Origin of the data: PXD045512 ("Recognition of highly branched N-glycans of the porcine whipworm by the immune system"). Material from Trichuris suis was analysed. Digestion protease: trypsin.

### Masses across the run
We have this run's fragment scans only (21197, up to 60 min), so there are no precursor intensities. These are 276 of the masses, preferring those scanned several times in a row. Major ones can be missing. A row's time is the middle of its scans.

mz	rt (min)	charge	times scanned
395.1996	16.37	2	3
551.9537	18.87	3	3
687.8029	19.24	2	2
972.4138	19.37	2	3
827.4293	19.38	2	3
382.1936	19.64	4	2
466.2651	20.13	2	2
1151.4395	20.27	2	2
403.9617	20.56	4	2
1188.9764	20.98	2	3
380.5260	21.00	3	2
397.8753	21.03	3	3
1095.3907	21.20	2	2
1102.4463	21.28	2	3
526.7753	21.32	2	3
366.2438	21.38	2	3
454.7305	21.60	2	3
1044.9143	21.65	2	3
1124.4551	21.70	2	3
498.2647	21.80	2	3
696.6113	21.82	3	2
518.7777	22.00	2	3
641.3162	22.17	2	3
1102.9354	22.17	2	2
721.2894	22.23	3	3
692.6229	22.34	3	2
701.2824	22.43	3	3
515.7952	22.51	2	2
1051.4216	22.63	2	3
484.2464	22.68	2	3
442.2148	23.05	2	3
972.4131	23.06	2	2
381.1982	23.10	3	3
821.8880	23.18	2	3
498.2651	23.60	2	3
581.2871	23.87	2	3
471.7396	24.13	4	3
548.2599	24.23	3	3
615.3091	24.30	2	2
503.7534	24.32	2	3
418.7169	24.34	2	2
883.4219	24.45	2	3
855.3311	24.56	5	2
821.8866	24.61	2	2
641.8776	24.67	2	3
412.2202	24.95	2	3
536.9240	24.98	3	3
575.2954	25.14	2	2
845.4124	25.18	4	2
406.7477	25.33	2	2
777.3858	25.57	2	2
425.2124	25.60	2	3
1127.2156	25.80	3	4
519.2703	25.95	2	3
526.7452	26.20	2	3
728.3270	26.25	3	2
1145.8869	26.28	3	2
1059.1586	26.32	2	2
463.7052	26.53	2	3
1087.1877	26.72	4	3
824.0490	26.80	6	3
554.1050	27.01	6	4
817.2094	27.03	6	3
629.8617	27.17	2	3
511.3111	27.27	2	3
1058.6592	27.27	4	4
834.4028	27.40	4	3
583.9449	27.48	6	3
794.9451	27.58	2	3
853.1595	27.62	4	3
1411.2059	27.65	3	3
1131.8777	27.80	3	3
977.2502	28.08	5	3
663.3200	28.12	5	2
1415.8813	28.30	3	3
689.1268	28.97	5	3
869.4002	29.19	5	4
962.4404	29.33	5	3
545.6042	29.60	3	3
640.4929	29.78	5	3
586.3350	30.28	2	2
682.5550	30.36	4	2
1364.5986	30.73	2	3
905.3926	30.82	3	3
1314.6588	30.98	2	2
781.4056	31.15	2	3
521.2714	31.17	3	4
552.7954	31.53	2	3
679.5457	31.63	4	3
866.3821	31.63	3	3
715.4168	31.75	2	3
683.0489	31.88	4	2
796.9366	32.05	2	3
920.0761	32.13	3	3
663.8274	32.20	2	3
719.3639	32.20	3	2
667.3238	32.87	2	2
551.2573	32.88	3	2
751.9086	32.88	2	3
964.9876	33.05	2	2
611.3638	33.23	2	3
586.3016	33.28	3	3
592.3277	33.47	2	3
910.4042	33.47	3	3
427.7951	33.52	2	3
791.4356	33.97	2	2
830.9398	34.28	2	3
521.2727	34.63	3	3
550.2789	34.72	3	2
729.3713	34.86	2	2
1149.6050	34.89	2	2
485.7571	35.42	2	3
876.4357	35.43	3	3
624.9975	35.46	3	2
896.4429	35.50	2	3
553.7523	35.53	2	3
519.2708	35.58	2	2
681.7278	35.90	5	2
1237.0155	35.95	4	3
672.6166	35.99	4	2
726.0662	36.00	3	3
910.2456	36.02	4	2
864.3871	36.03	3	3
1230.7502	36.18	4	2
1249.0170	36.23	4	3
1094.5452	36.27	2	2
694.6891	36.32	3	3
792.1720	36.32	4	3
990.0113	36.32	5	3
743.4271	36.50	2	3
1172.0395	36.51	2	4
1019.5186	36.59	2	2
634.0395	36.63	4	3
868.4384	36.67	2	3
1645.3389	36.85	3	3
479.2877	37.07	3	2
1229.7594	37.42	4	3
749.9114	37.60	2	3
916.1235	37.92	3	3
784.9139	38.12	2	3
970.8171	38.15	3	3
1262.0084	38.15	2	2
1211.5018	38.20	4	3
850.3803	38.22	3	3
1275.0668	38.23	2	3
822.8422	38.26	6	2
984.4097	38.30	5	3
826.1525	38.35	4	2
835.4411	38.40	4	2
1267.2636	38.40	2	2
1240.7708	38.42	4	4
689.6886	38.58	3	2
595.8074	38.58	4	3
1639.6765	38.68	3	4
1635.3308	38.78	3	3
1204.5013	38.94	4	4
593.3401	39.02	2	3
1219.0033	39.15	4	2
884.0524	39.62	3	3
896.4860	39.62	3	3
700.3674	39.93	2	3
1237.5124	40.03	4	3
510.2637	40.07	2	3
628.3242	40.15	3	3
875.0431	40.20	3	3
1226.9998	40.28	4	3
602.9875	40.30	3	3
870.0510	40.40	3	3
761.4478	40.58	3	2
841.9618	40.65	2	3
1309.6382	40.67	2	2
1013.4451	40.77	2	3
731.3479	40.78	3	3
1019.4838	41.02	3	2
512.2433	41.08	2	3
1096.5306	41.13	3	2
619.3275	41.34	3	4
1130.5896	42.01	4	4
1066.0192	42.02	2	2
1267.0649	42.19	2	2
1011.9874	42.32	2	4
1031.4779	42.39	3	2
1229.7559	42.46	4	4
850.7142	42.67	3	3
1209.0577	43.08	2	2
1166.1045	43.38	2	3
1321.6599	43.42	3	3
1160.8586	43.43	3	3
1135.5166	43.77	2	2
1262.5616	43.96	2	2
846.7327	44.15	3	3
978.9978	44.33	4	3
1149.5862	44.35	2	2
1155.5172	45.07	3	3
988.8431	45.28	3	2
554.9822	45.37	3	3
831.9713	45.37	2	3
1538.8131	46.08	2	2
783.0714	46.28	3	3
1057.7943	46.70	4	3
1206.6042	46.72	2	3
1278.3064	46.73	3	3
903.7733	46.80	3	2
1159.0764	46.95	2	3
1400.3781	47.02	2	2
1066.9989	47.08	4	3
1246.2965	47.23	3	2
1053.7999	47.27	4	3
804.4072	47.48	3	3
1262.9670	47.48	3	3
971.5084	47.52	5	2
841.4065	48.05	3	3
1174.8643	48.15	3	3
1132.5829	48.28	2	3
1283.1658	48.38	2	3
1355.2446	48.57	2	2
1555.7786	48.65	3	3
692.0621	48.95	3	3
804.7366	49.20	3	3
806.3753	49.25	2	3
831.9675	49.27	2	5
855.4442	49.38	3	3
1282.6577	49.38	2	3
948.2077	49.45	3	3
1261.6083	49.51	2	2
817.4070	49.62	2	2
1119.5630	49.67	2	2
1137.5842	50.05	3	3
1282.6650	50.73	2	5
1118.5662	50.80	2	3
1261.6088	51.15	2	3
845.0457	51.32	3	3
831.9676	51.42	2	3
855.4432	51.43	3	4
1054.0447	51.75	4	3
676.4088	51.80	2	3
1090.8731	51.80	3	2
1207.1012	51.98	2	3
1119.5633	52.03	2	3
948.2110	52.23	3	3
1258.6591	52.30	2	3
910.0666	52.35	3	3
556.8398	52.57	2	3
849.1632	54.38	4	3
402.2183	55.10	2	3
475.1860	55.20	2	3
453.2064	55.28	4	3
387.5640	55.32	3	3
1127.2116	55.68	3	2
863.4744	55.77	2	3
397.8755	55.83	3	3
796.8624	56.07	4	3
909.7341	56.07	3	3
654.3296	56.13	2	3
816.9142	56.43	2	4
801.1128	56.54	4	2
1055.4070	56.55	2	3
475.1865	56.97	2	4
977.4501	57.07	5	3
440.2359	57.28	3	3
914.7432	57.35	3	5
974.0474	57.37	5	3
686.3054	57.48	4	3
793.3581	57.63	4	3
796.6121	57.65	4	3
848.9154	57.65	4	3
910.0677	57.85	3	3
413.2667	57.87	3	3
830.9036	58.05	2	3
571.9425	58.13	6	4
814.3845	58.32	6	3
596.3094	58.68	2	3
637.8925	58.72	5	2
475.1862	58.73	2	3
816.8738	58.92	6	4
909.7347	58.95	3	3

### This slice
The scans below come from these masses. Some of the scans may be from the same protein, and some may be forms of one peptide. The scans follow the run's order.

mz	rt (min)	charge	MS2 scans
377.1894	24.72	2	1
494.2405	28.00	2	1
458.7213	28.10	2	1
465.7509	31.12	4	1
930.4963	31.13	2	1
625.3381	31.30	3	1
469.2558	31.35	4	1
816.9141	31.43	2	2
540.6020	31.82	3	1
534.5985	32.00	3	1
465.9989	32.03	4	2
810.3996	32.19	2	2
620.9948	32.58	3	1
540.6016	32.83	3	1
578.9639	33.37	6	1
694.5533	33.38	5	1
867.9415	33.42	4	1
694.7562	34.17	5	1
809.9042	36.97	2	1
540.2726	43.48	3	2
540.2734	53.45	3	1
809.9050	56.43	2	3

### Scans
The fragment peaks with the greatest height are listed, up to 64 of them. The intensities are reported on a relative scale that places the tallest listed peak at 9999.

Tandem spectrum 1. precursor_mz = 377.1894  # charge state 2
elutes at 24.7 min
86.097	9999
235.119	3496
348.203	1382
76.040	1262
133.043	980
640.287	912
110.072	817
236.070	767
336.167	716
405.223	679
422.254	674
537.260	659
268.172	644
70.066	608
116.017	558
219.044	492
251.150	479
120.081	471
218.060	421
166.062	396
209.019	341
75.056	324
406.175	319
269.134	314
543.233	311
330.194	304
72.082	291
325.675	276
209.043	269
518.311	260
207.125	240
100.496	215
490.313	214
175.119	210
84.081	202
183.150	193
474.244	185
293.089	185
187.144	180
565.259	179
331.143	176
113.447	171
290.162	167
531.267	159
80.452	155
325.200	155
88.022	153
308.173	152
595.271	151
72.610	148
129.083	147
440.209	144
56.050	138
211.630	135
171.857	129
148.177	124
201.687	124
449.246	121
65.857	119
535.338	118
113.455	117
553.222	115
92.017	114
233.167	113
Sequence: LPHLGC(cam)G
Conf.: almost certain, 99%
From: Uncharacterized protein (M514_10152, A0A085N0C9)
Fragment annotation:
- 76.040: y1
- 236.070: y2
- 293.089: y3
- 406.175: y4
- 543.233: y5
- 640.287: y6
- 348.203: b3
- 518.311: b5
- 218.060: y2-H2O
- 330.194: b3-H2O
- 183.150: a2
- 490.313: a5
- 207.125: PH-CO internal
- 235.119: PH internal
- 251.150: HL internal
- 308.173: HLG internal
- 331.143: LGC(cam) internal
- 405.223: PHLG internal
- 70.066: imm(P)
- 86.097: imm(L/I)
- 110.072: imm(H)
- 133.043: imm(C(cam))

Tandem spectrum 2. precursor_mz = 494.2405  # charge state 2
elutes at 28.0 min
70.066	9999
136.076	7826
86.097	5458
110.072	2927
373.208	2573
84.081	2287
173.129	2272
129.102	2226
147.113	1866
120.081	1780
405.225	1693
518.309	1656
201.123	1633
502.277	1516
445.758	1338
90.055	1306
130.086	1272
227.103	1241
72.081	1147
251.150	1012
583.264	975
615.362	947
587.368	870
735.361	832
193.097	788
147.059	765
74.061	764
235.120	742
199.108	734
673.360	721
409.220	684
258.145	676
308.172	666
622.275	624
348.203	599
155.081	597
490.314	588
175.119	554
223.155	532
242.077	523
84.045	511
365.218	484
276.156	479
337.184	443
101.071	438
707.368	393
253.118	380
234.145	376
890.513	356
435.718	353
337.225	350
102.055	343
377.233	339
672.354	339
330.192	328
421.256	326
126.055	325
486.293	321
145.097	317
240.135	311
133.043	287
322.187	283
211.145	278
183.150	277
Sequence: LPHLGC(cam)GYA
Conf.: about even, 50%
From: Uncharacterized protein (M514_10152, A0A085N0C9), if the peptide is right
Fragment annotation:
- 90.055: y1
- 253.118: y2
- 211.145: b2
- 348.203: b3
- 518.309: b5
- 735.361: b7
- 330.192: b3-H2O
- 183.150: a2
- 490.314: a5
- 707.368: a7
- 223.155: HL-CO internal
- 235.120: PH internal
- 251.150: HL internal
- 308.172: HLG internal
- 405.225: PHLG internal
- 622.275: PHLGC(cam)G internal
- 70.066: imm(P)
- 86.097: imm(L/I)
- 110.072: imm(H)
- 133.043: imm(C(cam))
- 136.076: imm(Y)

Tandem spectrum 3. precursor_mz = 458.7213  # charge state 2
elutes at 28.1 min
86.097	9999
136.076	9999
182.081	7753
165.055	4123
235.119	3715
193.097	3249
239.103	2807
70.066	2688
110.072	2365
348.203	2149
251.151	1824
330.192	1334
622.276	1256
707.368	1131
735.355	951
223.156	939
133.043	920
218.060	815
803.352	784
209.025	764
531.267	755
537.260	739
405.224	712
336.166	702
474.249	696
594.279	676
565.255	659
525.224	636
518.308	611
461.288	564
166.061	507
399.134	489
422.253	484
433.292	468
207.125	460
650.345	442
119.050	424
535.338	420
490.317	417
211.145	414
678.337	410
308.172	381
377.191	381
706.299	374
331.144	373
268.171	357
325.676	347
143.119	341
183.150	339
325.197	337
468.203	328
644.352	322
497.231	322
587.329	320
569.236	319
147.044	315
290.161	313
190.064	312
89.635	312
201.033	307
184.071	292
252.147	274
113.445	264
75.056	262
Against scan 1, this peptide measures about 163.06 Da heavier. The peaks in common include scan 1's b3 and b5. Shifted by that mass: scan 1's y1 to 239.103 (y2 here), y2 to 399.134 (y3 here), y4 to 569.236 (y5 here), y5 to 706.299 (y6 here), y6 to 803.352 (y7 here).
Sequence: LPHLGC(cam)GY
Conf.: almost certain, 99%
From: Uncharacterized protein (M514_10152, A0A085N0C9)
Fragment annotation:
- 182.081: y1
- 239.103: y2
- 399.134: y3
- 569.236: y5
- 706.299: y6
- 803.352: y7
- 211.145: b2
- 348.203: b3
- 461.288: b4
- 518.308: b5
- 678.337: b6
- 735.355: b7
- 330.192: b3-H2O
- 183.150: a2
- 433.292: a4
- 490.317: a5
- 650.345: a6
- 707.368: a7
- 190.064: GC(cam)-CO internal
- 207.125: PH-CO internal
- 218.060: GC(cam) internal
- 223.156: HL-CO internal
- 235.119: PH internal
- 251.151: HL internal
- 308.172: HLG internal
- 331.144: LGC(cam) internal
- 405.224: PHLG internal
- 468.203: HLGC(cam) internal
- 565.255: PHLGC(cam) internal
- 622.276: PHLGC(cam)G internal
- 70.066: imm(P)
- 86.097: imm(L/I)
- 110.072: imm(H)
- 133.043: imm(C(cam))
- 136.076: imm(Y)

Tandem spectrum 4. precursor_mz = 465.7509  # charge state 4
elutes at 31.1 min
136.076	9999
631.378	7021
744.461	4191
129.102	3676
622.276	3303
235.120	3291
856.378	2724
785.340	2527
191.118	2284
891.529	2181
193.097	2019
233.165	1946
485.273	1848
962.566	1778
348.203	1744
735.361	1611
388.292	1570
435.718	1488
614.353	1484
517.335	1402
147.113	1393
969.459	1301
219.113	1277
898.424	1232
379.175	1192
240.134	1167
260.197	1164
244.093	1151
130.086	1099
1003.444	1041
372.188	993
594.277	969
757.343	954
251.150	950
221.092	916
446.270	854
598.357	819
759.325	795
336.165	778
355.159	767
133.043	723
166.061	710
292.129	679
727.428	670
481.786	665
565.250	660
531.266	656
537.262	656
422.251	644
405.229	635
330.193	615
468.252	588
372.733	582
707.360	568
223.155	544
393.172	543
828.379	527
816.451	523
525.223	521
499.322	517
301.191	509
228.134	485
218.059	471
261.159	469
Sequence: LPHLGC(cam)GYAFINEKLK
Conf.: almost certain, 99%
From: Uncharacterized protein (M514_10152, A0A085N0C9)
Fragment annotation:
- 147.113: y1
- 260.197: y2
- 388.292: y3
- 517.335: y4
- 631.378: y5
- 744.461: y6
- 372.733: y6++
- 891.529: y7
- 446.270: y7++
- 962.566: y8
- 481.786: y8++
- 348.203: b3
- 735.361: b7
- 898.424: b8
- 969.459: b9
- 129.102: y1-H2O
- 130.086: y1-NH3
- 499.322: y4-H2O
- 614.353: y5-NH3
- 727.428: y6-NH3
- 330.193: b3-H2O
- 191.118: AF-CO internal
- 193.097: GY-CO internal
- 218.059: GC(cam) internal
- 219.113: AF internal
- 221.092: GY internal
- 223.155: HL-CO internal
- 228.134: IN internal
- 233.165: FI-CO internal
- 235.120: PH internal
- 244.093: NE internal
- 251.150: HL internal
- 261.159: FI internal
- 292.129: GYA internal
- 372.188: NEK internal
- 485.273: INEK internal
- 622.276: PHLGC(cam)G internal
- 133.043: imm(C(cam))
- 136.076: imm(Y)

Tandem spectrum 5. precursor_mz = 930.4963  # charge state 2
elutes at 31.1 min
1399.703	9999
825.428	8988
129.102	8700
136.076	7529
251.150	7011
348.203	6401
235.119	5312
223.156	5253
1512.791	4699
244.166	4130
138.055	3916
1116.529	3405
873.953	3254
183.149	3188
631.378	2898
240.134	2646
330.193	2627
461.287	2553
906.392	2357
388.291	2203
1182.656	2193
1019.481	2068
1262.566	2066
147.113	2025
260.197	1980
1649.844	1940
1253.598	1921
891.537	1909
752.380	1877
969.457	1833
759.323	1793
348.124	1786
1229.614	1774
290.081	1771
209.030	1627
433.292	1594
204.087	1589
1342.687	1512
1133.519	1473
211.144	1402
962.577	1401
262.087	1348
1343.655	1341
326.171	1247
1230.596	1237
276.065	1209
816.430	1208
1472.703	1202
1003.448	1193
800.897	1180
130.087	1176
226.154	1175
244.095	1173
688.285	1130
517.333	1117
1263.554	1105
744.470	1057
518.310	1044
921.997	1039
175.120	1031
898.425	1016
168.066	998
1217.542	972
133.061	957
Same neutral mass as scan 4, at another charge and at about the same time. Recurring here: that scan's y1, y2, y3, y4, y5, y6, y7 and y8.
Sequence: LPHLGC(cam)GYAFINEKLK
Conf.: almost certain, 99%
From: Uncharacterized protein (M514_10152, A0A085N0C9)
Fragment annotation:
- 147.113: y1
- 260.197: y2
- 388.291: y3
- 517.333: y4
- 631.378: y5
- 744.470: y6
- 891.537: y7
- 962.577: y8
- 1182.656: y10
- 1342.687: y11
- 1399.703: y12
- 1512.791: y13
- 1649.844: y14
- 825.428: y14++
- 873.953: y15++
- 211.144: b2
- 348.203: b3
- 461.287: b4
- 518.310: b5
- 898.425: b8
- 969.457: b9
- 1116.529: b10
- 1229.614: b11
- 1343.655: b12
- 1472.703: b13
- 800.897: b14++
- 129.102: y1-H2O
- 130.087: y1-NH3
- 816.430: y14-H2O++
- 330.193: b3-H2O
- 183.149: a2
- 433.292: a4
- 223.156: HL-CO internal
- 235.119: PH internal
- 244.095: NE internal
- 251.150: HL internal
- 136.076: imm(Y)

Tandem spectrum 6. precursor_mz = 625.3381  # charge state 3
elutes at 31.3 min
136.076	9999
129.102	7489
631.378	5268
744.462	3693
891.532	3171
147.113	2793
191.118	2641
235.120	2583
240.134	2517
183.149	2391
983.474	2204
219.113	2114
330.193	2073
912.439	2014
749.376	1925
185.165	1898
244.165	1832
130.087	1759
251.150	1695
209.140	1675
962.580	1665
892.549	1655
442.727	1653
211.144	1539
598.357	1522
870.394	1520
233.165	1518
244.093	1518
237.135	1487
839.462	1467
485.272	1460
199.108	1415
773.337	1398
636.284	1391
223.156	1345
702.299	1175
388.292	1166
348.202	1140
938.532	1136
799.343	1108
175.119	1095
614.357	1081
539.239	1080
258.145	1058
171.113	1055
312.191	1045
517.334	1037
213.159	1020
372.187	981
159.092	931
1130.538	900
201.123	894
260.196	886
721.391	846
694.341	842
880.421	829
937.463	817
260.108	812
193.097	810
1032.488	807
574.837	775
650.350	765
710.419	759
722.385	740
Relative to scan 5, this peptide measures about 14.01 Da heavier. Recurring here: scan 5's b3, y1, y2, y3, y4, y5, y6 and y7. Shifted by that mass: scan 5's b8 to 912.439, b9 to 983.474, b10 to 1130.538.
Sequence: LPHLGC(pam)GYAFINEKLK
Conf.: more likely than not, 70%
From: Uncharacterized protein (M514_10152, A0A085N0C9), if the peptide is right
Fragment annotation:
- 147.113: y1
- 260.196: y2
- 388.292: y3
- 517.334: y4
- 631.378: y5
- 744.462: y6
- 891.532: y7
- 211.144: b2
- 348.202: b3
- 749.376: b7
- 912.439: b8
- 983.474: b9
- 1130.538: b10
- 129.102: y1-H2O
- 130.087: y1-NH3
- 614.357: y5-NH3
- 330.193: b3-H2O
- 183.149: a2
- 171.113: LG internal
- 191.118: AF-CO internal
- 219.113: AF internal
- 223.156: HL-CO internal
- 235.120: PH internal
- 240.134: EK-H2O internal
- 244.093: NE internal
- 251.150: HL internal
- 258.145: EK internal
- 372.187: NEK internal
- 485.272: INEK internal
- 136.076: imm(Y)

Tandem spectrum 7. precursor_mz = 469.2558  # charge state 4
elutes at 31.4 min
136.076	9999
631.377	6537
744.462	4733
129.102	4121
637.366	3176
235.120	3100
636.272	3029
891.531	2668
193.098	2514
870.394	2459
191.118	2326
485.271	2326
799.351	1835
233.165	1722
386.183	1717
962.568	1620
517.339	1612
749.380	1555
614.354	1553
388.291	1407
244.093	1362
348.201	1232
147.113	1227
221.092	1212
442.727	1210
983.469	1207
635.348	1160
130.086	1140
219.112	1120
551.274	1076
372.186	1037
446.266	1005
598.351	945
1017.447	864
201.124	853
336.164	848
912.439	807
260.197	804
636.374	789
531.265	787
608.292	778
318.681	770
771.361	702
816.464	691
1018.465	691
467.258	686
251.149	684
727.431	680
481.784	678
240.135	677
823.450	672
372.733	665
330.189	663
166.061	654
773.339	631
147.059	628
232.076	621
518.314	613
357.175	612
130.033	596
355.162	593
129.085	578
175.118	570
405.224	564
Compared with scan 5, this peptide measures about 14.02 Da heavier. Shared peaks include scan 5's y1, y2, y3, y4, y5, y6, y7 and y8. Moved by the same mass: scan 5's b8 to 912.439, b9 to 983.469.
Sequence: LPHLGC(pam)GYAFINEKLK
Conf.: more likely than not, 70%
From: Uncharacterized protein (M514_10152, A0A085N0C9), if the peptide is right
Fragment annotation:
- 147.113: y1
- 260.197: y2
- 388.291: y3
- 517.339: y4
- 631.377: y5
- 744.462: y6
- 372.733: y6++
- 891.531: y7
- 446.266: y7++
- 962.568: y8
- 481.784: y8++
- 348.201: b3
- 518.314: b5
- 749.380: b7
- 912.439: b8
- 983.469: b9
- 129.102: y1-H2O
- 130.086: y1-NH3
- 614.354: y5-NH3
- 727.431: y6-NH3
- 330.189: b3-H2O
- 191.118: AF-CO internal
- 193.098: GY-CO internal
- 219.112: AF internal
- 221.092: GY internal
- 232.076: GC(pam) internal
- 235.120: PH internal
- 244.093: NE internal
- 251.149: HL internal
- 357.175: INE internal
- 372.186: NEK internal
- 405.224: PHLG internal
- 485.271: INEK internal
- 136.076: imm(Y)

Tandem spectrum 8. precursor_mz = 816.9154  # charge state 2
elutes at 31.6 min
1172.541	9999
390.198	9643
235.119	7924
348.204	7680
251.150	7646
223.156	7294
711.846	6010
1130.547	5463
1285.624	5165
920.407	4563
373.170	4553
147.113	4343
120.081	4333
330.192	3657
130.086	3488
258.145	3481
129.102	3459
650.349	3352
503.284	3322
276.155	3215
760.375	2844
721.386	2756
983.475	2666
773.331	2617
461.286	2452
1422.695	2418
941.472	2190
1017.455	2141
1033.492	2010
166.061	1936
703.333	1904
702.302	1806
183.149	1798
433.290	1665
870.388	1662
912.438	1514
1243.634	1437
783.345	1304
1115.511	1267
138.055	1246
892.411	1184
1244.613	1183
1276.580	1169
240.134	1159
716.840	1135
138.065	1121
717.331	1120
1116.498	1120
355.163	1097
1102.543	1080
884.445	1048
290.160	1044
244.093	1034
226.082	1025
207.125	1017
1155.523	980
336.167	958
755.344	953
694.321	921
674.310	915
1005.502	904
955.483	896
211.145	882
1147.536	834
Relative to scan 5, the neutral mass is about 227.16 Da lighter. The peaks in common include that scan's b2, b3, b4 and y1. Shifted by that mass, divided by the ion's charge: scan 5's y11 to 1115.511 (y9 here), y12 to 1172.541 (y10 here), y13 to 1285.624 (y11 here), y14 to 1422.695 (y12 here), y14++ to 711.846 (y12++ here).
Sequence: LPHLGC(pam)GYAFINEK
Conf.: highly likely, 90%
From: Uncharacterized protein (M514_10152, A0A085N0C9)
Fragment annotation:
- 147.113: y1
- 276.155: y2
- 390.198: y3
- 503.284: y4
- 650.349: y5
- 721.386: y6
- 884.445: y7
- 941.472: y8
- 1115.511: y9
- 1172.541: y10
- 1285.624: y11
- 1422.695: y12
- 711.846: y12++
- 760.375: y13++
- 211.145: b2
- 348.204: b3
- 461.286: b4
- 912.438: b8
- 983.475: b9
- 1130.547: b10
- 1243.634: b11
- 129.102: y1-H2O
- 130.086: y1-NH3
- 258.145: y2-H2O
- 373.170: y3-NH3
- 1155.523: y10-NH3
- 703.333: y12-NH3++
- 330.192: b3-H2O
- 183.149: a2
- 433.290: a4
- 955.483: a9
- 1102.543: a10
- 207.125: PH-CO internal
- 223.156: HL-CO internal
- 226.082: NE-H2O internal
- 235.119: PH internal
- 244.093: NE internal
- 251.150: HL internal
- 120.081: imm(F)

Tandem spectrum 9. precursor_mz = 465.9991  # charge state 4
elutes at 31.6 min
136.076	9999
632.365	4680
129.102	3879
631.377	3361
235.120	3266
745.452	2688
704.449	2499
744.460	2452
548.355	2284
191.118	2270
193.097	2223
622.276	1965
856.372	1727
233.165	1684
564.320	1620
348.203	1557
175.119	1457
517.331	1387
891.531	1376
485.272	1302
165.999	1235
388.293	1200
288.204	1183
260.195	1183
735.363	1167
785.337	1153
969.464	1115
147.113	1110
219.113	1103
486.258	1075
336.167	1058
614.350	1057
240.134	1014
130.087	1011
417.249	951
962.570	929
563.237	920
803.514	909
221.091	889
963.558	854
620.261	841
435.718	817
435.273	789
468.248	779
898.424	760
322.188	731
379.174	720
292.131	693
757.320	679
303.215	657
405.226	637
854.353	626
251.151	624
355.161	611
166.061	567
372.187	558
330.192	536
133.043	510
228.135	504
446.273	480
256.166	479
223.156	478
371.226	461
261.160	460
Sequence: LPHLGC(cam)GYAFINEKLK at M+1
Conf.: almost certain, 99%
From: Uncharacterized protein (M514_10152, A0A085N0C9)
Fragment annotation:
- 147.113: y1
- 260.195: y2
- 388.293: y3
- 517.331: y4
- 631.377: y5
- 744.460: y6
- 891.531: y7
- 446.273: y7++
- 962.570: y8
- 348.203: b3
- 735.363: b7
- 898.424: b8
- 969.464: b9
- 129.102: y1-H2O
- 130.087: y1-NH3
- 614.350: y5-NH3
- 330.192: b3-H2O
- 292.131: GYA internal
- 371.226: EKL internal
- 372.187: NEK internal
- 405.226: PHLG internal
- 485.272: INEK internal
- 622.276: PHLGC(cam)G internal
- 133.043: imm(C(cam))
- 136.076: imm(Y)

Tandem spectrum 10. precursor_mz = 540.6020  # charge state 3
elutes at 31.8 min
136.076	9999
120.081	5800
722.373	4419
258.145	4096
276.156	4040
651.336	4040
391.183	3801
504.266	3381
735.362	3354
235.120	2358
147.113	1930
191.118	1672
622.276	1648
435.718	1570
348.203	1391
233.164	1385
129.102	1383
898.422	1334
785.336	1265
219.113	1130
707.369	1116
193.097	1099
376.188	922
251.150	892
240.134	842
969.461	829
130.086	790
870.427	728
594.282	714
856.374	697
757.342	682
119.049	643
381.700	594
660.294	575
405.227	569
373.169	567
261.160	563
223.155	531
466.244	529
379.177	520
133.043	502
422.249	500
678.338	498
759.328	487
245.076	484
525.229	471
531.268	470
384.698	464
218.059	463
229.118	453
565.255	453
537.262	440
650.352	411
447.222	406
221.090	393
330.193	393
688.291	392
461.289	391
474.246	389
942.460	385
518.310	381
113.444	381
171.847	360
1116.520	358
Relative to scan 8, this peptide measures about 13.03 Da lighter. Shared peaks include that scan's b3, b4, y1 and y2.
Sequence: LPHLGC(cam)GYAFIN(deam)EK
Conf.: almost certain, 99%
From: Uncharacterized protein (M514_10152, A0A085N0C9)
Fragment annotation:
- 147.113: y1
- 276.156: y2
- 391.183: y3
- 504.266: y4
- 651.336: y5
- 722.373: y6
- 942.460: y8
- 348.203: b3
- 461.289: b4
- 518.310: b5
- 678.338: b6
- 735.362: b7
- 898.422: b8
- 969.461: b9
- 1116.520: b10
- 129.102: y1-H2O
- 130.086: y1-NH3
- 258.145: y2-H2O
- 373.169: y3-H2O
- 330.193: b3-H2O
- 707.369: a7
- 870.427: a8
- 191.118: AF-CO internal
- 193.097: GY-CO internal
- 218.059: GC(cam) internal
- 219.113: AF internal
- 221.090: GY internal
- 223.155: HL-CO internal
- 229.118: IN(deam) internal
- 233.164: FI-CO internal
- 235.120: PH internal
- 245.076: N(deam)E internal
- 251.150: HL internal
- 261.160: FI internal
- 376.188: FIN(deam) internal
- 405.227: PHLG internal
- 447.222: AFIN(deam) internal
- 565.255: PHLGC(cam) internal
- 622.276: PHLGC(cam)G internal
- 120.081: imm(F)
- 133.043: imm(C(cam))
- 136.076: imm(Y)

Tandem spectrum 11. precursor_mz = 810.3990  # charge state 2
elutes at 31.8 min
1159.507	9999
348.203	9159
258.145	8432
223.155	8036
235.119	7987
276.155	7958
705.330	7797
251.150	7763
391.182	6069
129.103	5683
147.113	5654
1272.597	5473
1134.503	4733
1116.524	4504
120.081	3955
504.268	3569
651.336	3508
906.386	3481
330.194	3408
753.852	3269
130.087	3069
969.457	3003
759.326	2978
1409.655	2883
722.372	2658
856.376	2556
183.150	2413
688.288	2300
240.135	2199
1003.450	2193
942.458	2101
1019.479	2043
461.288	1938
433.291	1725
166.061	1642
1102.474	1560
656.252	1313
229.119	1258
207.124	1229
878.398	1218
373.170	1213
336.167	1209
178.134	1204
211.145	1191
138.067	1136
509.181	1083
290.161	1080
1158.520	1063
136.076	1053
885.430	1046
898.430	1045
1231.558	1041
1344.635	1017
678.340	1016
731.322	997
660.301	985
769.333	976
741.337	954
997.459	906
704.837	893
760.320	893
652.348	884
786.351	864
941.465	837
The same neutral mass as scan 10, at another charge and at about the same time. The peaks in common include scan 10's b10, y1, y2, y3, y4, y5, y6 and y8.
Sequence: LPHLGC(cam)GYAFIN(deam)EK
Conf.: almost certain, 99%
From: Uncharacterized protein (M514_10152, A0A085N0C9)
Fragment annotation:
- 147.113: y1
- 276.155: y2
- 391.182: y3
- 504.268: y4
- 651.336: y5
- 722.372: y6
- 885.430: y7
- 942.458: y8
- 1102.474: y9
- 1159.507: y10
- 1272.597: y11
- 1409.655: y12
- 705.330: y12++
- 753.852: y13++
- 211.145: b2
- 348.203: b3
- 461.288: b4
- 678.340: b6
- 898.430: b8
- 969.457: b9
- 1116.524: b10
- 1344.635: b12
- 129.103: y1-H2O
- 130.087: y1-NH3
- 258.145: y2-H2O
- 373.170: y3-H2O
- 330.194: b3-H2O
- 183.150: a2
- 433.291: a4
- 941.465: a9
- 207.124: PH-CO internal
- 223.155: HL-CO internal
- 229.119: IN(deam) internal
- 235.119: PH internal
- 251.150: HL internal
- 120.081: imm(F)
- 136.076: imm(Y)

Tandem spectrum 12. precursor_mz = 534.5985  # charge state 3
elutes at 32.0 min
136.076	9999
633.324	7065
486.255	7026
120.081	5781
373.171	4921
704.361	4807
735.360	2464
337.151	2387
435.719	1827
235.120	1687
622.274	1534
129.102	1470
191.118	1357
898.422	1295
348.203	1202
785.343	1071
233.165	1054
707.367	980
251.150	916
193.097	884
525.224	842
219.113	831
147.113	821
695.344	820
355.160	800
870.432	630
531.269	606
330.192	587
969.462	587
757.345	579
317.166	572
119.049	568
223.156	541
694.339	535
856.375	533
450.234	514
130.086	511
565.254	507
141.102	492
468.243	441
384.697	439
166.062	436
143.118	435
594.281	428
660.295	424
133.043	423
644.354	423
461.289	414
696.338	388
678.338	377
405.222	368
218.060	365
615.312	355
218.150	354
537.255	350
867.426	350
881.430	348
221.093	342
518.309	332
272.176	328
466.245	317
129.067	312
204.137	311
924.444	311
Against scan 11, the neutral mass is about 18.01 Da lighter. Shared peaks include scan 11's b3, b4, b6, b8, b9 and y1. Moved by the same mass: scan 11's y3 to 373.171, y4 to 486.255, y5 to 633.324, y6 to 704.361, y7 to 867.426.
Sequence: LPHLGC(cam)GYAFIN(-nh3)EK
Conf.: more likely than not, 75%
From: Uncharacterized protein (M514_10152, A0A085N0C9), if the peptide is right
Fragment annotation:
- 147.113: y1
- 373.171: y3
- 486.255: y4
- 633.324: y5
- 317.166: y5++
- 704.361: y6
- 867.426: y7
- 924.444: y8
- 348.203: b3
- 461.289: b4
- 518.309: b5
- 678.338: b6
- 735.360: b7
- 898.422: b8
- 969.462: b9
- 615.312: b11++
- 129.102: y1-H2O
- 130.086: y1-NH3
- 355.160: y3-H2O
- 468.243: y4-H2O
- 235.120: y4-NH3++
- 330.192: b3-H2O
- 707.367: a7
- 870.432: a8
- 191.118: AF-CO internal
- 193.097: GY-CO internal
- 218.060: GC(cam) internal
- 219.113: AF internal
- 221.093: GY internal
- 223.156: HL-CO internal
- 251.150: HL internal
- 405.222: PHLG internal
- 565.254: PHLGC(cam) internal
- 622.274: PHLGC(cam)G internal
- 120.081: imm(F)
- 133.043: imm(C(cam))
- 136.076: imm(Y)

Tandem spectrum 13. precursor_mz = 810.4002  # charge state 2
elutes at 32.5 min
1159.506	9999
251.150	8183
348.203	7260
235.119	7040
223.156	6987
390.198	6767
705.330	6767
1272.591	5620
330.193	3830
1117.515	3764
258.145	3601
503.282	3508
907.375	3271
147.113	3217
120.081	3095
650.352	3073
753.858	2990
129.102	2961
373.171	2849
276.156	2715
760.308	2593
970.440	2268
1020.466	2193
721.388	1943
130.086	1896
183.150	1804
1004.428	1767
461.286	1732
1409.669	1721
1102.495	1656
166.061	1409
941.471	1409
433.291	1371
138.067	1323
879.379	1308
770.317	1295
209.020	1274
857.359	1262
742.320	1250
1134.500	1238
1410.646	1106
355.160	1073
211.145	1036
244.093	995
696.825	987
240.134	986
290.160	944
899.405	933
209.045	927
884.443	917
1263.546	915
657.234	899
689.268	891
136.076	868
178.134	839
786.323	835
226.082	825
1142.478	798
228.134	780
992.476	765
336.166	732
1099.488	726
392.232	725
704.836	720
Same neutral mass and time as scan 11, whose b4, y2, y9, y10, y11, y12, y12++ and y13++ are here too. So this is probably the same peptide, though this scan can't settle it alone.
Sequence: unknown

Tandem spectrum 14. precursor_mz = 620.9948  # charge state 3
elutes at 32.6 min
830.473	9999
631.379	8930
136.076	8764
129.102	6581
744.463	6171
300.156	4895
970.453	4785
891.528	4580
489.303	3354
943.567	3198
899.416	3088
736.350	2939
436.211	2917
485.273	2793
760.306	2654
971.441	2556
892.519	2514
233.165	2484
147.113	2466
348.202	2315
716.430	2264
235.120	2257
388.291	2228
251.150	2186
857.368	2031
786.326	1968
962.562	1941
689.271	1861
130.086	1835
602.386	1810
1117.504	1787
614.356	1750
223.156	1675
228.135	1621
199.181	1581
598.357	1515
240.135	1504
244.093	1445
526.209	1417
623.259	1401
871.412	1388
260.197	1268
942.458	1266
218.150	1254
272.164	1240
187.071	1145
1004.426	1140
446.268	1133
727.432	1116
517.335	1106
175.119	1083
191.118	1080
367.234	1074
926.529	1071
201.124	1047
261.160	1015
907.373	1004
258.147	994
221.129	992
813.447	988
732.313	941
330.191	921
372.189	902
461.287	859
Sequence: LPHLGC(cam)GYAFINEKLK at M+1
Conf.: highly likely, 90%
From: Uncharacterized protein (M514_10152, A0A085N0C9)
Fragment annotation:
- 147.113: y1
- 260.197: y2
- 388.291: y3
- 517.335: y4
- 631.379: y5
- 744.463: y6
- 891.528: y7
- 446.268: y7++
- 962.562: y8
- 348.202: b3
- 461.287: b4
- 129.102: y1-H2O
- 130.086: y1-NH3
- 614.356: y5-NH3
- 727.432: y6-NH3
- 330.191: b3-H2O
- 372.189: NEK internal
- 485.273: INEK internal
- 136.076: imm(Y)

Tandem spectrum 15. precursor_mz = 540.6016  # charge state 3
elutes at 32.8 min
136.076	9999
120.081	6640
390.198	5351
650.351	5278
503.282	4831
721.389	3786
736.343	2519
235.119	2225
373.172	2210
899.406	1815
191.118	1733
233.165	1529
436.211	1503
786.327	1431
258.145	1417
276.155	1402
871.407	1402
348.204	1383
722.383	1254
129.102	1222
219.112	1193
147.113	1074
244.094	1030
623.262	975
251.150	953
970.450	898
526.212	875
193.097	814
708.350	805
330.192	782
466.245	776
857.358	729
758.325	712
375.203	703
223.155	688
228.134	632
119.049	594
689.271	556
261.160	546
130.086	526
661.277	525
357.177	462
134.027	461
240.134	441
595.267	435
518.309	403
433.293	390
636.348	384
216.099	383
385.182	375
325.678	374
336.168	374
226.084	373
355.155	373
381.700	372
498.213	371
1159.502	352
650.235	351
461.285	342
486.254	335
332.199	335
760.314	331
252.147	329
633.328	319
Sequence: not identified

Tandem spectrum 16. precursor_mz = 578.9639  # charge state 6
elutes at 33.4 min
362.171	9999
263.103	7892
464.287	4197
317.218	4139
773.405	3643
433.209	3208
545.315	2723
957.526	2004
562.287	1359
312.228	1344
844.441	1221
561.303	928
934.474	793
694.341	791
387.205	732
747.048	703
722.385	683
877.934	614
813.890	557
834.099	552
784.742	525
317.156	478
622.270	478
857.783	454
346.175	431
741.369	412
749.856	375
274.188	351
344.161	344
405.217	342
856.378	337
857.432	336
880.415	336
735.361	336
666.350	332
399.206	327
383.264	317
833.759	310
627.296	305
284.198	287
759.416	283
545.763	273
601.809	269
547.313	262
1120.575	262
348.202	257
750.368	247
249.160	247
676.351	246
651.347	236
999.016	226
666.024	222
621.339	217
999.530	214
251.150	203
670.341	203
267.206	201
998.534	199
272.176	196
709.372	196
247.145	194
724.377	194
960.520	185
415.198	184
Sequence: LPHLGC(cam)GYAFINEKLKQC(cam)FTRPDTPSYVR at M+1
Conf.: highly likely, 85%
Other possibilities: LPHLGC(cam)GYAFIN(deam)EKLKQC(cam)FTRPDTPSYVR [less likely, 5%]
A deamidated peptide is hard to tell from a heavier isotope of the unmodified one.
From: Uncharacterized protein (M514_10152, A0A085N0C9)
Fragment annotation (first sequence):
- 274.188: y2
- 621.339: y5
- 722.385: y6
- 934.474: y8
- 749.856: y12++
- 813.890: y13++
- 877.934: y14++
- 998.534: y16++
- 666.024: y16+++
- 747.048: y18+++
- 784.742: y19+++
- 833.759: y20+++
- 348.202: b3
- 735.361: b7
- 857.432: b15++
- 880.415: b8-H2O
- 834.099: y20+++ isotope

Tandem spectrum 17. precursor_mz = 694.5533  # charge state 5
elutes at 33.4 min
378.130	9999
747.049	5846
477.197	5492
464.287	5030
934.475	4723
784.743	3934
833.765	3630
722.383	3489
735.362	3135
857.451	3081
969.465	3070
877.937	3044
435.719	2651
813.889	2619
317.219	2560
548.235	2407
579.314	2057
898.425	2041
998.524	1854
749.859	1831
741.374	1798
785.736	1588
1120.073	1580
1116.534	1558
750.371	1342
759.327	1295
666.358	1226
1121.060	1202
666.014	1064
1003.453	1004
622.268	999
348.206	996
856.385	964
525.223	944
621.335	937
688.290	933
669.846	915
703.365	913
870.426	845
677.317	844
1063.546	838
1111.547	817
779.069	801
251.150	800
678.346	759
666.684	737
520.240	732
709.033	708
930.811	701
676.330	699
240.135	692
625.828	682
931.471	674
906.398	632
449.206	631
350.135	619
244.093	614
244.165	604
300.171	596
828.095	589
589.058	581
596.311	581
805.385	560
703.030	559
Sequence: LPHLGC(cam)GYAFINEKLKQC(cam)FTRPDTPSYVR at M+1
Conf.: almost certain, 98%
From: Uncharacterized protein (M514_10152, A0A085N0C9)
Fragment annotation:
- 621.335: y5
- 722.383: y6
- 596.311: y10++
- 669.846: y11++
- 749.859: y12++
- 813.889: y13++
- 877.937: y14++
- 998.524: y16++
- 666.014: y16+++
- 709.033: y17+++
- 1120.073: y18++
- 747.049: y18+++
- 784.743: y19+++
- 833.765: y20+++
- 930.811: y23+++
- 348.206: b3
- 678.346: b6
- 735.362: b7
- 898.425: b8
- 969.465: b9
- 1116.534: b10
- 857.451: b15++
- 1111.547: y18-NH3++
- 870.426: a8
- 244.093: NE internal
- 251.150: HL internal
- 449.206: TPSY internal

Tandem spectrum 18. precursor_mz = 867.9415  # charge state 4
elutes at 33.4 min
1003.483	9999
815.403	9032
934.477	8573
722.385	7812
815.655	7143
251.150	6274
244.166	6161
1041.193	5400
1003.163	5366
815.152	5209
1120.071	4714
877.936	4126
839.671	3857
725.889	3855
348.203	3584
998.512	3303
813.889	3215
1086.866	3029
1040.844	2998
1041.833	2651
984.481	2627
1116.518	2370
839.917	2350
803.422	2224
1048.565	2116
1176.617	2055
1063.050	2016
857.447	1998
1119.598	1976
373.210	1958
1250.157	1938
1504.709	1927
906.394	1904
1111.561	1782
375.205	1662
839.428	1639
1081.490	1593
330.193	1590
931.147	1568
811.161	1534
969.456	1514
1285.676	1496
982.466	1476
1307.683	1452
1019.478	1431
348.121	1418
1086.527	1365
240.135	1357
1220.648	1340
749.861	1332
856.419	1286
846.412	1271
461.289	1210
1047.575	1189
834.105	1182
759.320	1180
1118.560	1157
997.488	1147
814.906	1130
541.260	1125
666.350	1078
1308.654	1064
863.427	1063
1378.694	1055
Sequence: LPHLGC(cam)GYAFINEKLKQC(cam)FTRPDTPSYVR at M+1
Conf.: almost certain, 99%
From: Uncharacterized protein (M514_10152, A0A085N0C9)
Fragment annotation:
- 722.385: y6
- 934.477: y8
- 749.861: y12++
- 813.889: y13++
- 877.936: y14++
- 998.512: y16++
- 1063.050: y17++
- 1120.071: y18++
- 1176.617: y19++
- 1250.157: y20++
- 1285.676: y21++
- 1003.163: y25+++
- 1040.844: y26+++
- 1086.527: y27+++
- 815.152: y27++++
- 348.203: b3
- 461.289: b4
- 969.456: b9
- 1116.518: b10
- 857.447: b15++
- 1111.561: y18-NH3++
- 330.193: b3-H2O
- 863.427: precursor-NH3++++
- 375.205: FIN internal
- 815.403: y27++++ isotope
- 815.655: y27++++ 2nd isotope
- 1086.866: y27+++ isotope

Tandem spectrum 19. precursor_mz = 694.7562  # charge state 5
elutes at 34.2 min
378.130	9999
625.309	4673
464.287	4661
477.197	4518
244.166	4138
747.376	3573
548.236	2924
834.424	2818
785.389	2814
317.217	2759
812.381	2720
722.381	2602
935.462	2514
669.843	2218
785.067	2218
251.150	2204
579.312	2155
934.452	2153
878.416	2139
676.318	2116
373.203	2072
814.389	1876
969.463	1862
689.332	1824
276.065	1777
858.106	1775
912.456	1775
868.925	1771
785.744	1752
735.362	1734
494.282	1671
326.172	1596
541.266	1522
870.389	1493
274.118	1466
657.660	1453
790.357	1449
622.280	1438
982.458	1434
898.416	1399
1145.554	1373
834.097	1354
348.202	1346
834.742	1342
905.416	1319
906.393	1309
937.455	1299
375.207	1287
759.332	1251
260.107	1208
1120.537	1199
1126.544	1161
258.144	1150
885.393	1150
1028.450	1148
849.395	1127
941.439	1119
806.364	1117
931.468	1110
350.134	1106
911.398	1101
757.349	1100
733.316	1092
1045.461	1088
Sequence: LPHLGC(cam)GYAFINEKLKQC(cam)FTRPDTPSYVR at M+2
Conf.: more likely than not, 65%
Other possibilities: LPHLGC(cam)GYAFINEKLKQ(deam)C(cam)FTRPDTPSYVR at M+1 [less likely, 15%]; LPHLGC(cam)GYAFIN(deam)EKLKQC(cam)FTRPDTPSYVR at M+1 [less likely, 5%]
A deamidated peptide is hard to tell from a heavier isotope of the unmodified one.
From: Uncharacterized protein (M514_10152, A0A085N0C9)
Fragment annotation (first sequence):
- 722.381: y6
- 934.452: y8
- 669.843: y11++
- 348.202: b3
- 735.362: b7
- 898.416: b8
- 969.463: b9
- 868.925: y14-H2O++
- 935.462: y8 isotope

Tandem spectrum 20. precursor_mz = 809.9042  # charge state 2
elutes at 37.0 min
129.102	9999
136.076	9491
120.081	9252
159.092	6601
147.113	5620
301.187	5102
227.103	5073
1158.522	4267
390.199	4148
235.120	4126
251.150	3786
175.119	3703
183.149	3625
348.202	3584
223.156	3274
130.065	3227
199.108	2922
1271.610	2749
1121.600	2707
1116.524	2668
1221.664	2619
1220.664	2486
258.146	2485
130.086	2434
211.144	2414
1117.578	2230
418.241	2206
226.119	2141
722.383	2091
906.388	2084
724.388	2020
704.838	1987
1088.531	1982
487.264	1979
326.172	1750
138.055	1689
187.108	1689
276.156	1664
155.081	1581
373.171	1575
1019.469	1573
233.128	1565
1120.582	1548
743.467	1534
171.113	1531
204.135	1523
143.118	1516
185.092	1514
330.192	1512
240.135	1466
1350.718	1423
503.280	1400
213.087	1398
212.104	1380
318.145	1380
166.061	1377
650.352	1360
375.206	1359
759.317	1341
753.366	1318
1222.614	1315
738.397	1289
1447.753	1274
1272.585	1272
Relative to scan 11, the neutral mass is about 0.99 Da lighter. Recurring here: scan 11's b2, b3, b10, y1 and y2. Moved by the same mass: scan 11's y3 to 390.199, y4 to 503.280, y5 to 650.352, y10 to 1158.522, y11 to 1271.610.
Sequence: LPHLGC(cam)GYAFINEK
Conf.: almost certain, 99%
From: Uncharacterized protein (M514_10152, A0A085N0C9)
Fragment annotation:
- 147.113: y1
- 276.156: y2
- 390.199: y3
- 503.280: y4
- 650.352: y5
- 1158.522: y10
- 1271.610: y11
- 704.838: y12++
- 753.366: y13++
- 211.144: b2
- 348.202: b3
- 1116.524: b10
- 129.102: y1-H2O
- 130.086: y1-NH3
- 258.146: y2-H2O
- 373.171: y3-NH3
- 330.192: b3-H2O
- 183.149: a2
- 1088.531: a10
- 375.206: FIN internal
- 120.081: imm(F)
- 136.076: imm(Y)

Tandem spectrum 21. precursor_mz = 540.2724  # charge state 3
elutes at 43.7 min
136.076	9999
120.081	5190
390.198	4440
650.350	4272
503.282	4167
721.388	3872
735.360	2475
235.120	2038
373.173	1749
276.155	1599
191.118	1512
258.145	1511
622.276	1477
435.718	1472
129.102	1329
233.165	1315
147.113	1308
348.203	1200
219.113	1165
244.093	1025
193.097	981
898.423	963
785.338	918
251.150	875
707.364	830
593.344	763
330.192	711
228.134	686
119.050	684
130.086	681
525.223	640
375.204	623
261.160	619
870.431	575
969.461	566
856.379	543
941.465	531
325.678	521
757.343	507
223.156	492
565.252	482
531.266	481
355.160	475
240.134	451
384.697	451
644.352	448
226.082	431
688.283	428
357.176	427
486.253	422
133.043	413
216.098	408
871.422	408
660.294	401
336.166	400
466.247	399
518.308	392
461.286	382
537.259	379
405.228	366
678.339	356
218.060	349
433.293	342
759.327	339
The same neutral mass as scan 20, in a different charge state, but 7 min later. The peaks in common include scan 20's b3, y1, y2, y3, y4 and y5.
Sequence: LPHLGC(cam)GYAFINEK
Conf.: almost certain, 99%
From: Uncharacterized protein (M514_10152, A0A085N0C9)
Fragment annotation:
- 147.113: y1
- 276.155: y2
- 390.198: y3
- 503.282: y4
- 650.350: y5
- 325.678: y5++
- 721.388: y6
- 941.465: y8
- 348.203: b3
- 461.286: b4
- 518.308: b5
- 678.339: b6
- 735.360: b7
- 898.423: b8
- 969.461: b9
- 129.102: y1-H2O
- 130.086: y1-NH3
- 258.145: y2-H2O
- 373.173: y3-NH3
- 486.253: y4-NH3
- 330.192: b3-H2O
- 433.293: a4
- 707.364: a7
- 870.431: a8
- 191.118: AF-CO internal
- 216.098: NE-CO internal
- 218.060: GC(cam) internal
- 219.113: AF internal
- 223.156: HL-CO internal
- 226.082: NE-H2O internal
- 228.134: IN internal
- 233.165: FI-CO internal
- 235.120: PH internal
- 244.093: NE internal
- 251.150: HL internal
- 261.160: FI internal
- 357.176: INE internal
- 375.204: FIN internal
- 405.228: PHLG internal
- 565.252: PHLGC(cam) internal
- 622.276: PHLGC(cam)G internal
- 120.081: imm(F)
- 133.043: imm(C(cam))
- 136.076: imm(Y)

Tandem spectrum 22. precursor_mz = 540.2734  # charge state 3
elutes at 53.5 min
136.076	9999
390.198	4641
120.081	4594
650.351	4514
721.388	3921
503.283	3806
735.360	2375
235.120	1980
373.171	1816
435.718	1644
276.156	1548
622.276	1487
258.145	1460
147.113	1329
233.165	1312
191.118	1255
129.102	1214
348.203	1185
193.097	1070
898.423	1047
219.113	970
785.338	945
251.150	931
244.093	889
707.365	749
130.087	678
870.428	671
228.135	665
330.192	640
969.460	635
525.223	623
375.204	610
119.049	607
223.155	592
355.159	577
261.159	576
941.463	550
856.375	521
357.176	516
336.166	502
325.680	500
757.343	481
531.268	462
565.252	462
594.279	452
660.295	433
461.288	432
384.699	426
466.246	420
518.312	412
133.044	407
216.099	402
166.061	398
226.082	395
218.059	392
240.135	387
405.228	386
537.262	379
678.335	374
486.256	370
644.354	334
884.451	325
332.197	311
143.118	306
The same precursor as scan 21, but 10 min later. Shared peaks include that scan's b9, y1, y2, y3, y4, y5, y5++ and y6.
Sequence: LPHLGC(cam)GYAFINEK
Conf.: almost certain, 99%
From: Uncharacterized protein (M514_10152, A0A085N0C9)
Fragment annotation:
- 147.113: y1
- 276.156: y2
- 390.198: y3
- 503.283: y4
- 650.351: y5
- 325.680: y5++
- 721.388: y6
- 884.451: y7
- 348.203: b3
- 461.288: b4
- 518.312: b5
- 678.335: b6
- 735.360: b7
- 898.423: b8
- 969.460: b9
- 129.102: y1-H2O
- 130.087: y1-NH3
- 258.145: y2-H2O
- 373.171: y3-NH3
- 486.256: y4-NH3
- 330.192: b3-H2O
- 707.365: a7
- 870.428: a8
- 941.463: a9
- 191.118: AF-CO internal
- 216.099: NE-CO internal
- 218.059: GC(cam) internal
- 219.113: AF internal
- 223.155: HL-CO internal
- 226.082: NE-H2O internal
- 228.135: IN internal
- 233.165: FI-CO internal
- 235.120: PH internal
- 244.093: NE internal
- 251.150: HL internal
- 261.159: FI internal
- 332.197: AFI internal
- 357.176: INE internal
- 375.204: FIN internal
- 405.228: PHLG internal
- 565.252: PHLGC(cam) internal
- 622.276: PHLGC(cam)G internal
- 120.081: imm(F)
- 133.044: imm(C(cam))
- 136.076: imm(Y)

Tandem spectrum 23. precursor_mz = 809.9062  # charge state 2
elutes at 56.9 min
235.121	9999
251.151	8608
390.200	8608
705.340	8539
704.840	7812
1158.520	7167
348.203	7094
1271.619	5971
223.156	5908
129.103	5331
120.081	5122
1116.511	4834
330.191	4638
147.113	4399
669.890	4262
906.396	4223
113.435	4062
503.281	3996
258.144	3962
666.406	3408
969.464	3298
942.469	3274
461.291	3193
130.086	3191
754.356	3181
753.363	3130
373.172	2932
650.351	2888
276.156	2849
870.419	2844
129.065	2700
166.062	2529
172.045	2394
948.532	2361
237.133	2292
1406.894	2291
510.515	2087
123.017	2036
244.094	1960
The same neutral mass as scan 22, in a different charge state, but 3 min later. The peaks in common include scan 22's b3, b4, b9, y1, y2, y3, y4 and y5.
Sequence: LPHLGC(cam)GYAFINEK
Conf.: almost certain, 99%
From: Uncharacterized protein (M514_10152, A0A085N0C9)
Fragment annotation:
- 147.113: y1
- 276.156: y2
- 390.200: y3
- 503.281: y4
- 650.351: y5
- 1158.520: y10
- 1271.619: y11
- 704.840: y12++
- 753.363: y13++
- 348.203: b3
- 461.291: b4
- 969.464: b9
- 129.103: y1-H2O
- 130.086: y1-NH3
- 258.144: y2-H2O
- 373.172: y3-NH3
- 330.191: b3-H2O
- 223.156: HL-CO internal
- 235.121: PH internal
- 244.094: NE internal
- 251.151: HL internal
- 120.081: imm(F)
- 705.340: y12++ isotope

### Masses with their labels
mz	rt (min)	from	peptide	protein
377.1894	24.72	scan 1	LPHLGC(cam)G	Uncharacterized protein (A0A085N0C9)
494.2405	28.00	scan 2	LPHLGC(cam)GYA (uncertain)	Uncharacterized protein (A0A085N0C9), if the peptide is right
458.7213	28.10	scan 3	LPHLGC(cam)GY	Uncharacterized protein (A0A085N0C9)
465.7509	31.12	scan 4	LPHLGC(cam)GYAFINEKLK	Uncharacterized protein (A0A085N0C9)
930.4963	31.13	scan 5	LPHLGC(cam)GYAFINEKLK	Uncharacterized protein (A0A085N0C9)
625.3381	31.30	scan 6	LPHLGC(pam)GYAFINEKLK (uncertain)	Uncharacterized protein (A0A085N0C9), if the peptide is right
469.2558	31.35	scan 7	LPHLGC(pam)GYAFINEKLK (uncertain)	Uncharacterized protein (A0A085N0C9), if the peptide is right
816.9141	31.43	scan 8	LPHLGC(pam)GYAFINEK	Uncharacterized protein (A0A085N0C9)
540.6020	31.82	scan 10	LPHLGC(cam)GYAFIN(deam)EK	Uncharacterized protein (A0A085N0C9)
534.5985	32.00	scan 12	LPHLGC(cam)GYAFIN(-nh3)EK (uncertain)	Uncharacterized protein (A0A085N0C9), if the peptide is right
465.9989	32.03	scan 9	LPHLGC(cam)GYAFINEKLK at M+1	Uncharacterized protein (A0A085N0C9)
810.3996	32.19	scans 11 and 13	LPHLGC(cam)GYAFIN(deam)EK	Uncharacterized protein (A0A085N0C9)
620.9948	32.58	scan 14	LPHLGC(cam)GYAFINEKLK at M+1	Uncharacterized protein (A0A085N0C9)
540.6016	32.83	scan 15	unlabelled	-
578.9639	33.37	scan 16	LPHLGC(cam)GYAFINEKLKQC(cam)FTRPDTPSYVR at M+1	Uncharacterized protein (A0A085N0C9)
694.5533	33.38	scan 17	LPHLGC(cam)GYAFINEKLKQC(cam)FTRPDTPSYVR at M+1	Uncharacterized protein (A0A085N0C9)
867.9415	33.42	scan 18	LPHLGC(cam)GYAFINEKLKQC(cam)FTRPDTPSYVR at M+1	Uncharacterized protein (A0A085N0C9)
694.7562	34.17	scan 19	LPHLGC(cam)GYAFINEKLKQC(cam)FTRPDTPSYVR at M+2 (uncertain)	Uncharacterized protein (A0A085N0C9)
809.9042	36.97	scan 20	LPHLGC(cam)GYAFINEK	Uncharacterized protein (A0A085N0C9)
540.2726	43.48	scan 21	LPHLGC(cam)GYAFINEK	Uncharacterized protein (A0A085N0C9)
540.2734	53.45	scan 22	LPHLGC(cam)GYAFINEK	Uncharacterized protein (A0A085N0C9)
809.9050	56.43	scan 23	LPHLGC(cam)GYAFINEK	Uncharacterized protein (A0A085N0C9)

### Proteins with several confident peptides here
- Scans 1, 3, 4, 5, 8, 9, 10, 11, 14, 16, 17, 18, 19, 20, 21, 22 and 23: 5 peptides of Uncharacterized protein (M514_10152, A0A085N0C9). These scans cover residues 119-147 of its 408 residues. Scans 2, 6, 7 and 12 may belong here too.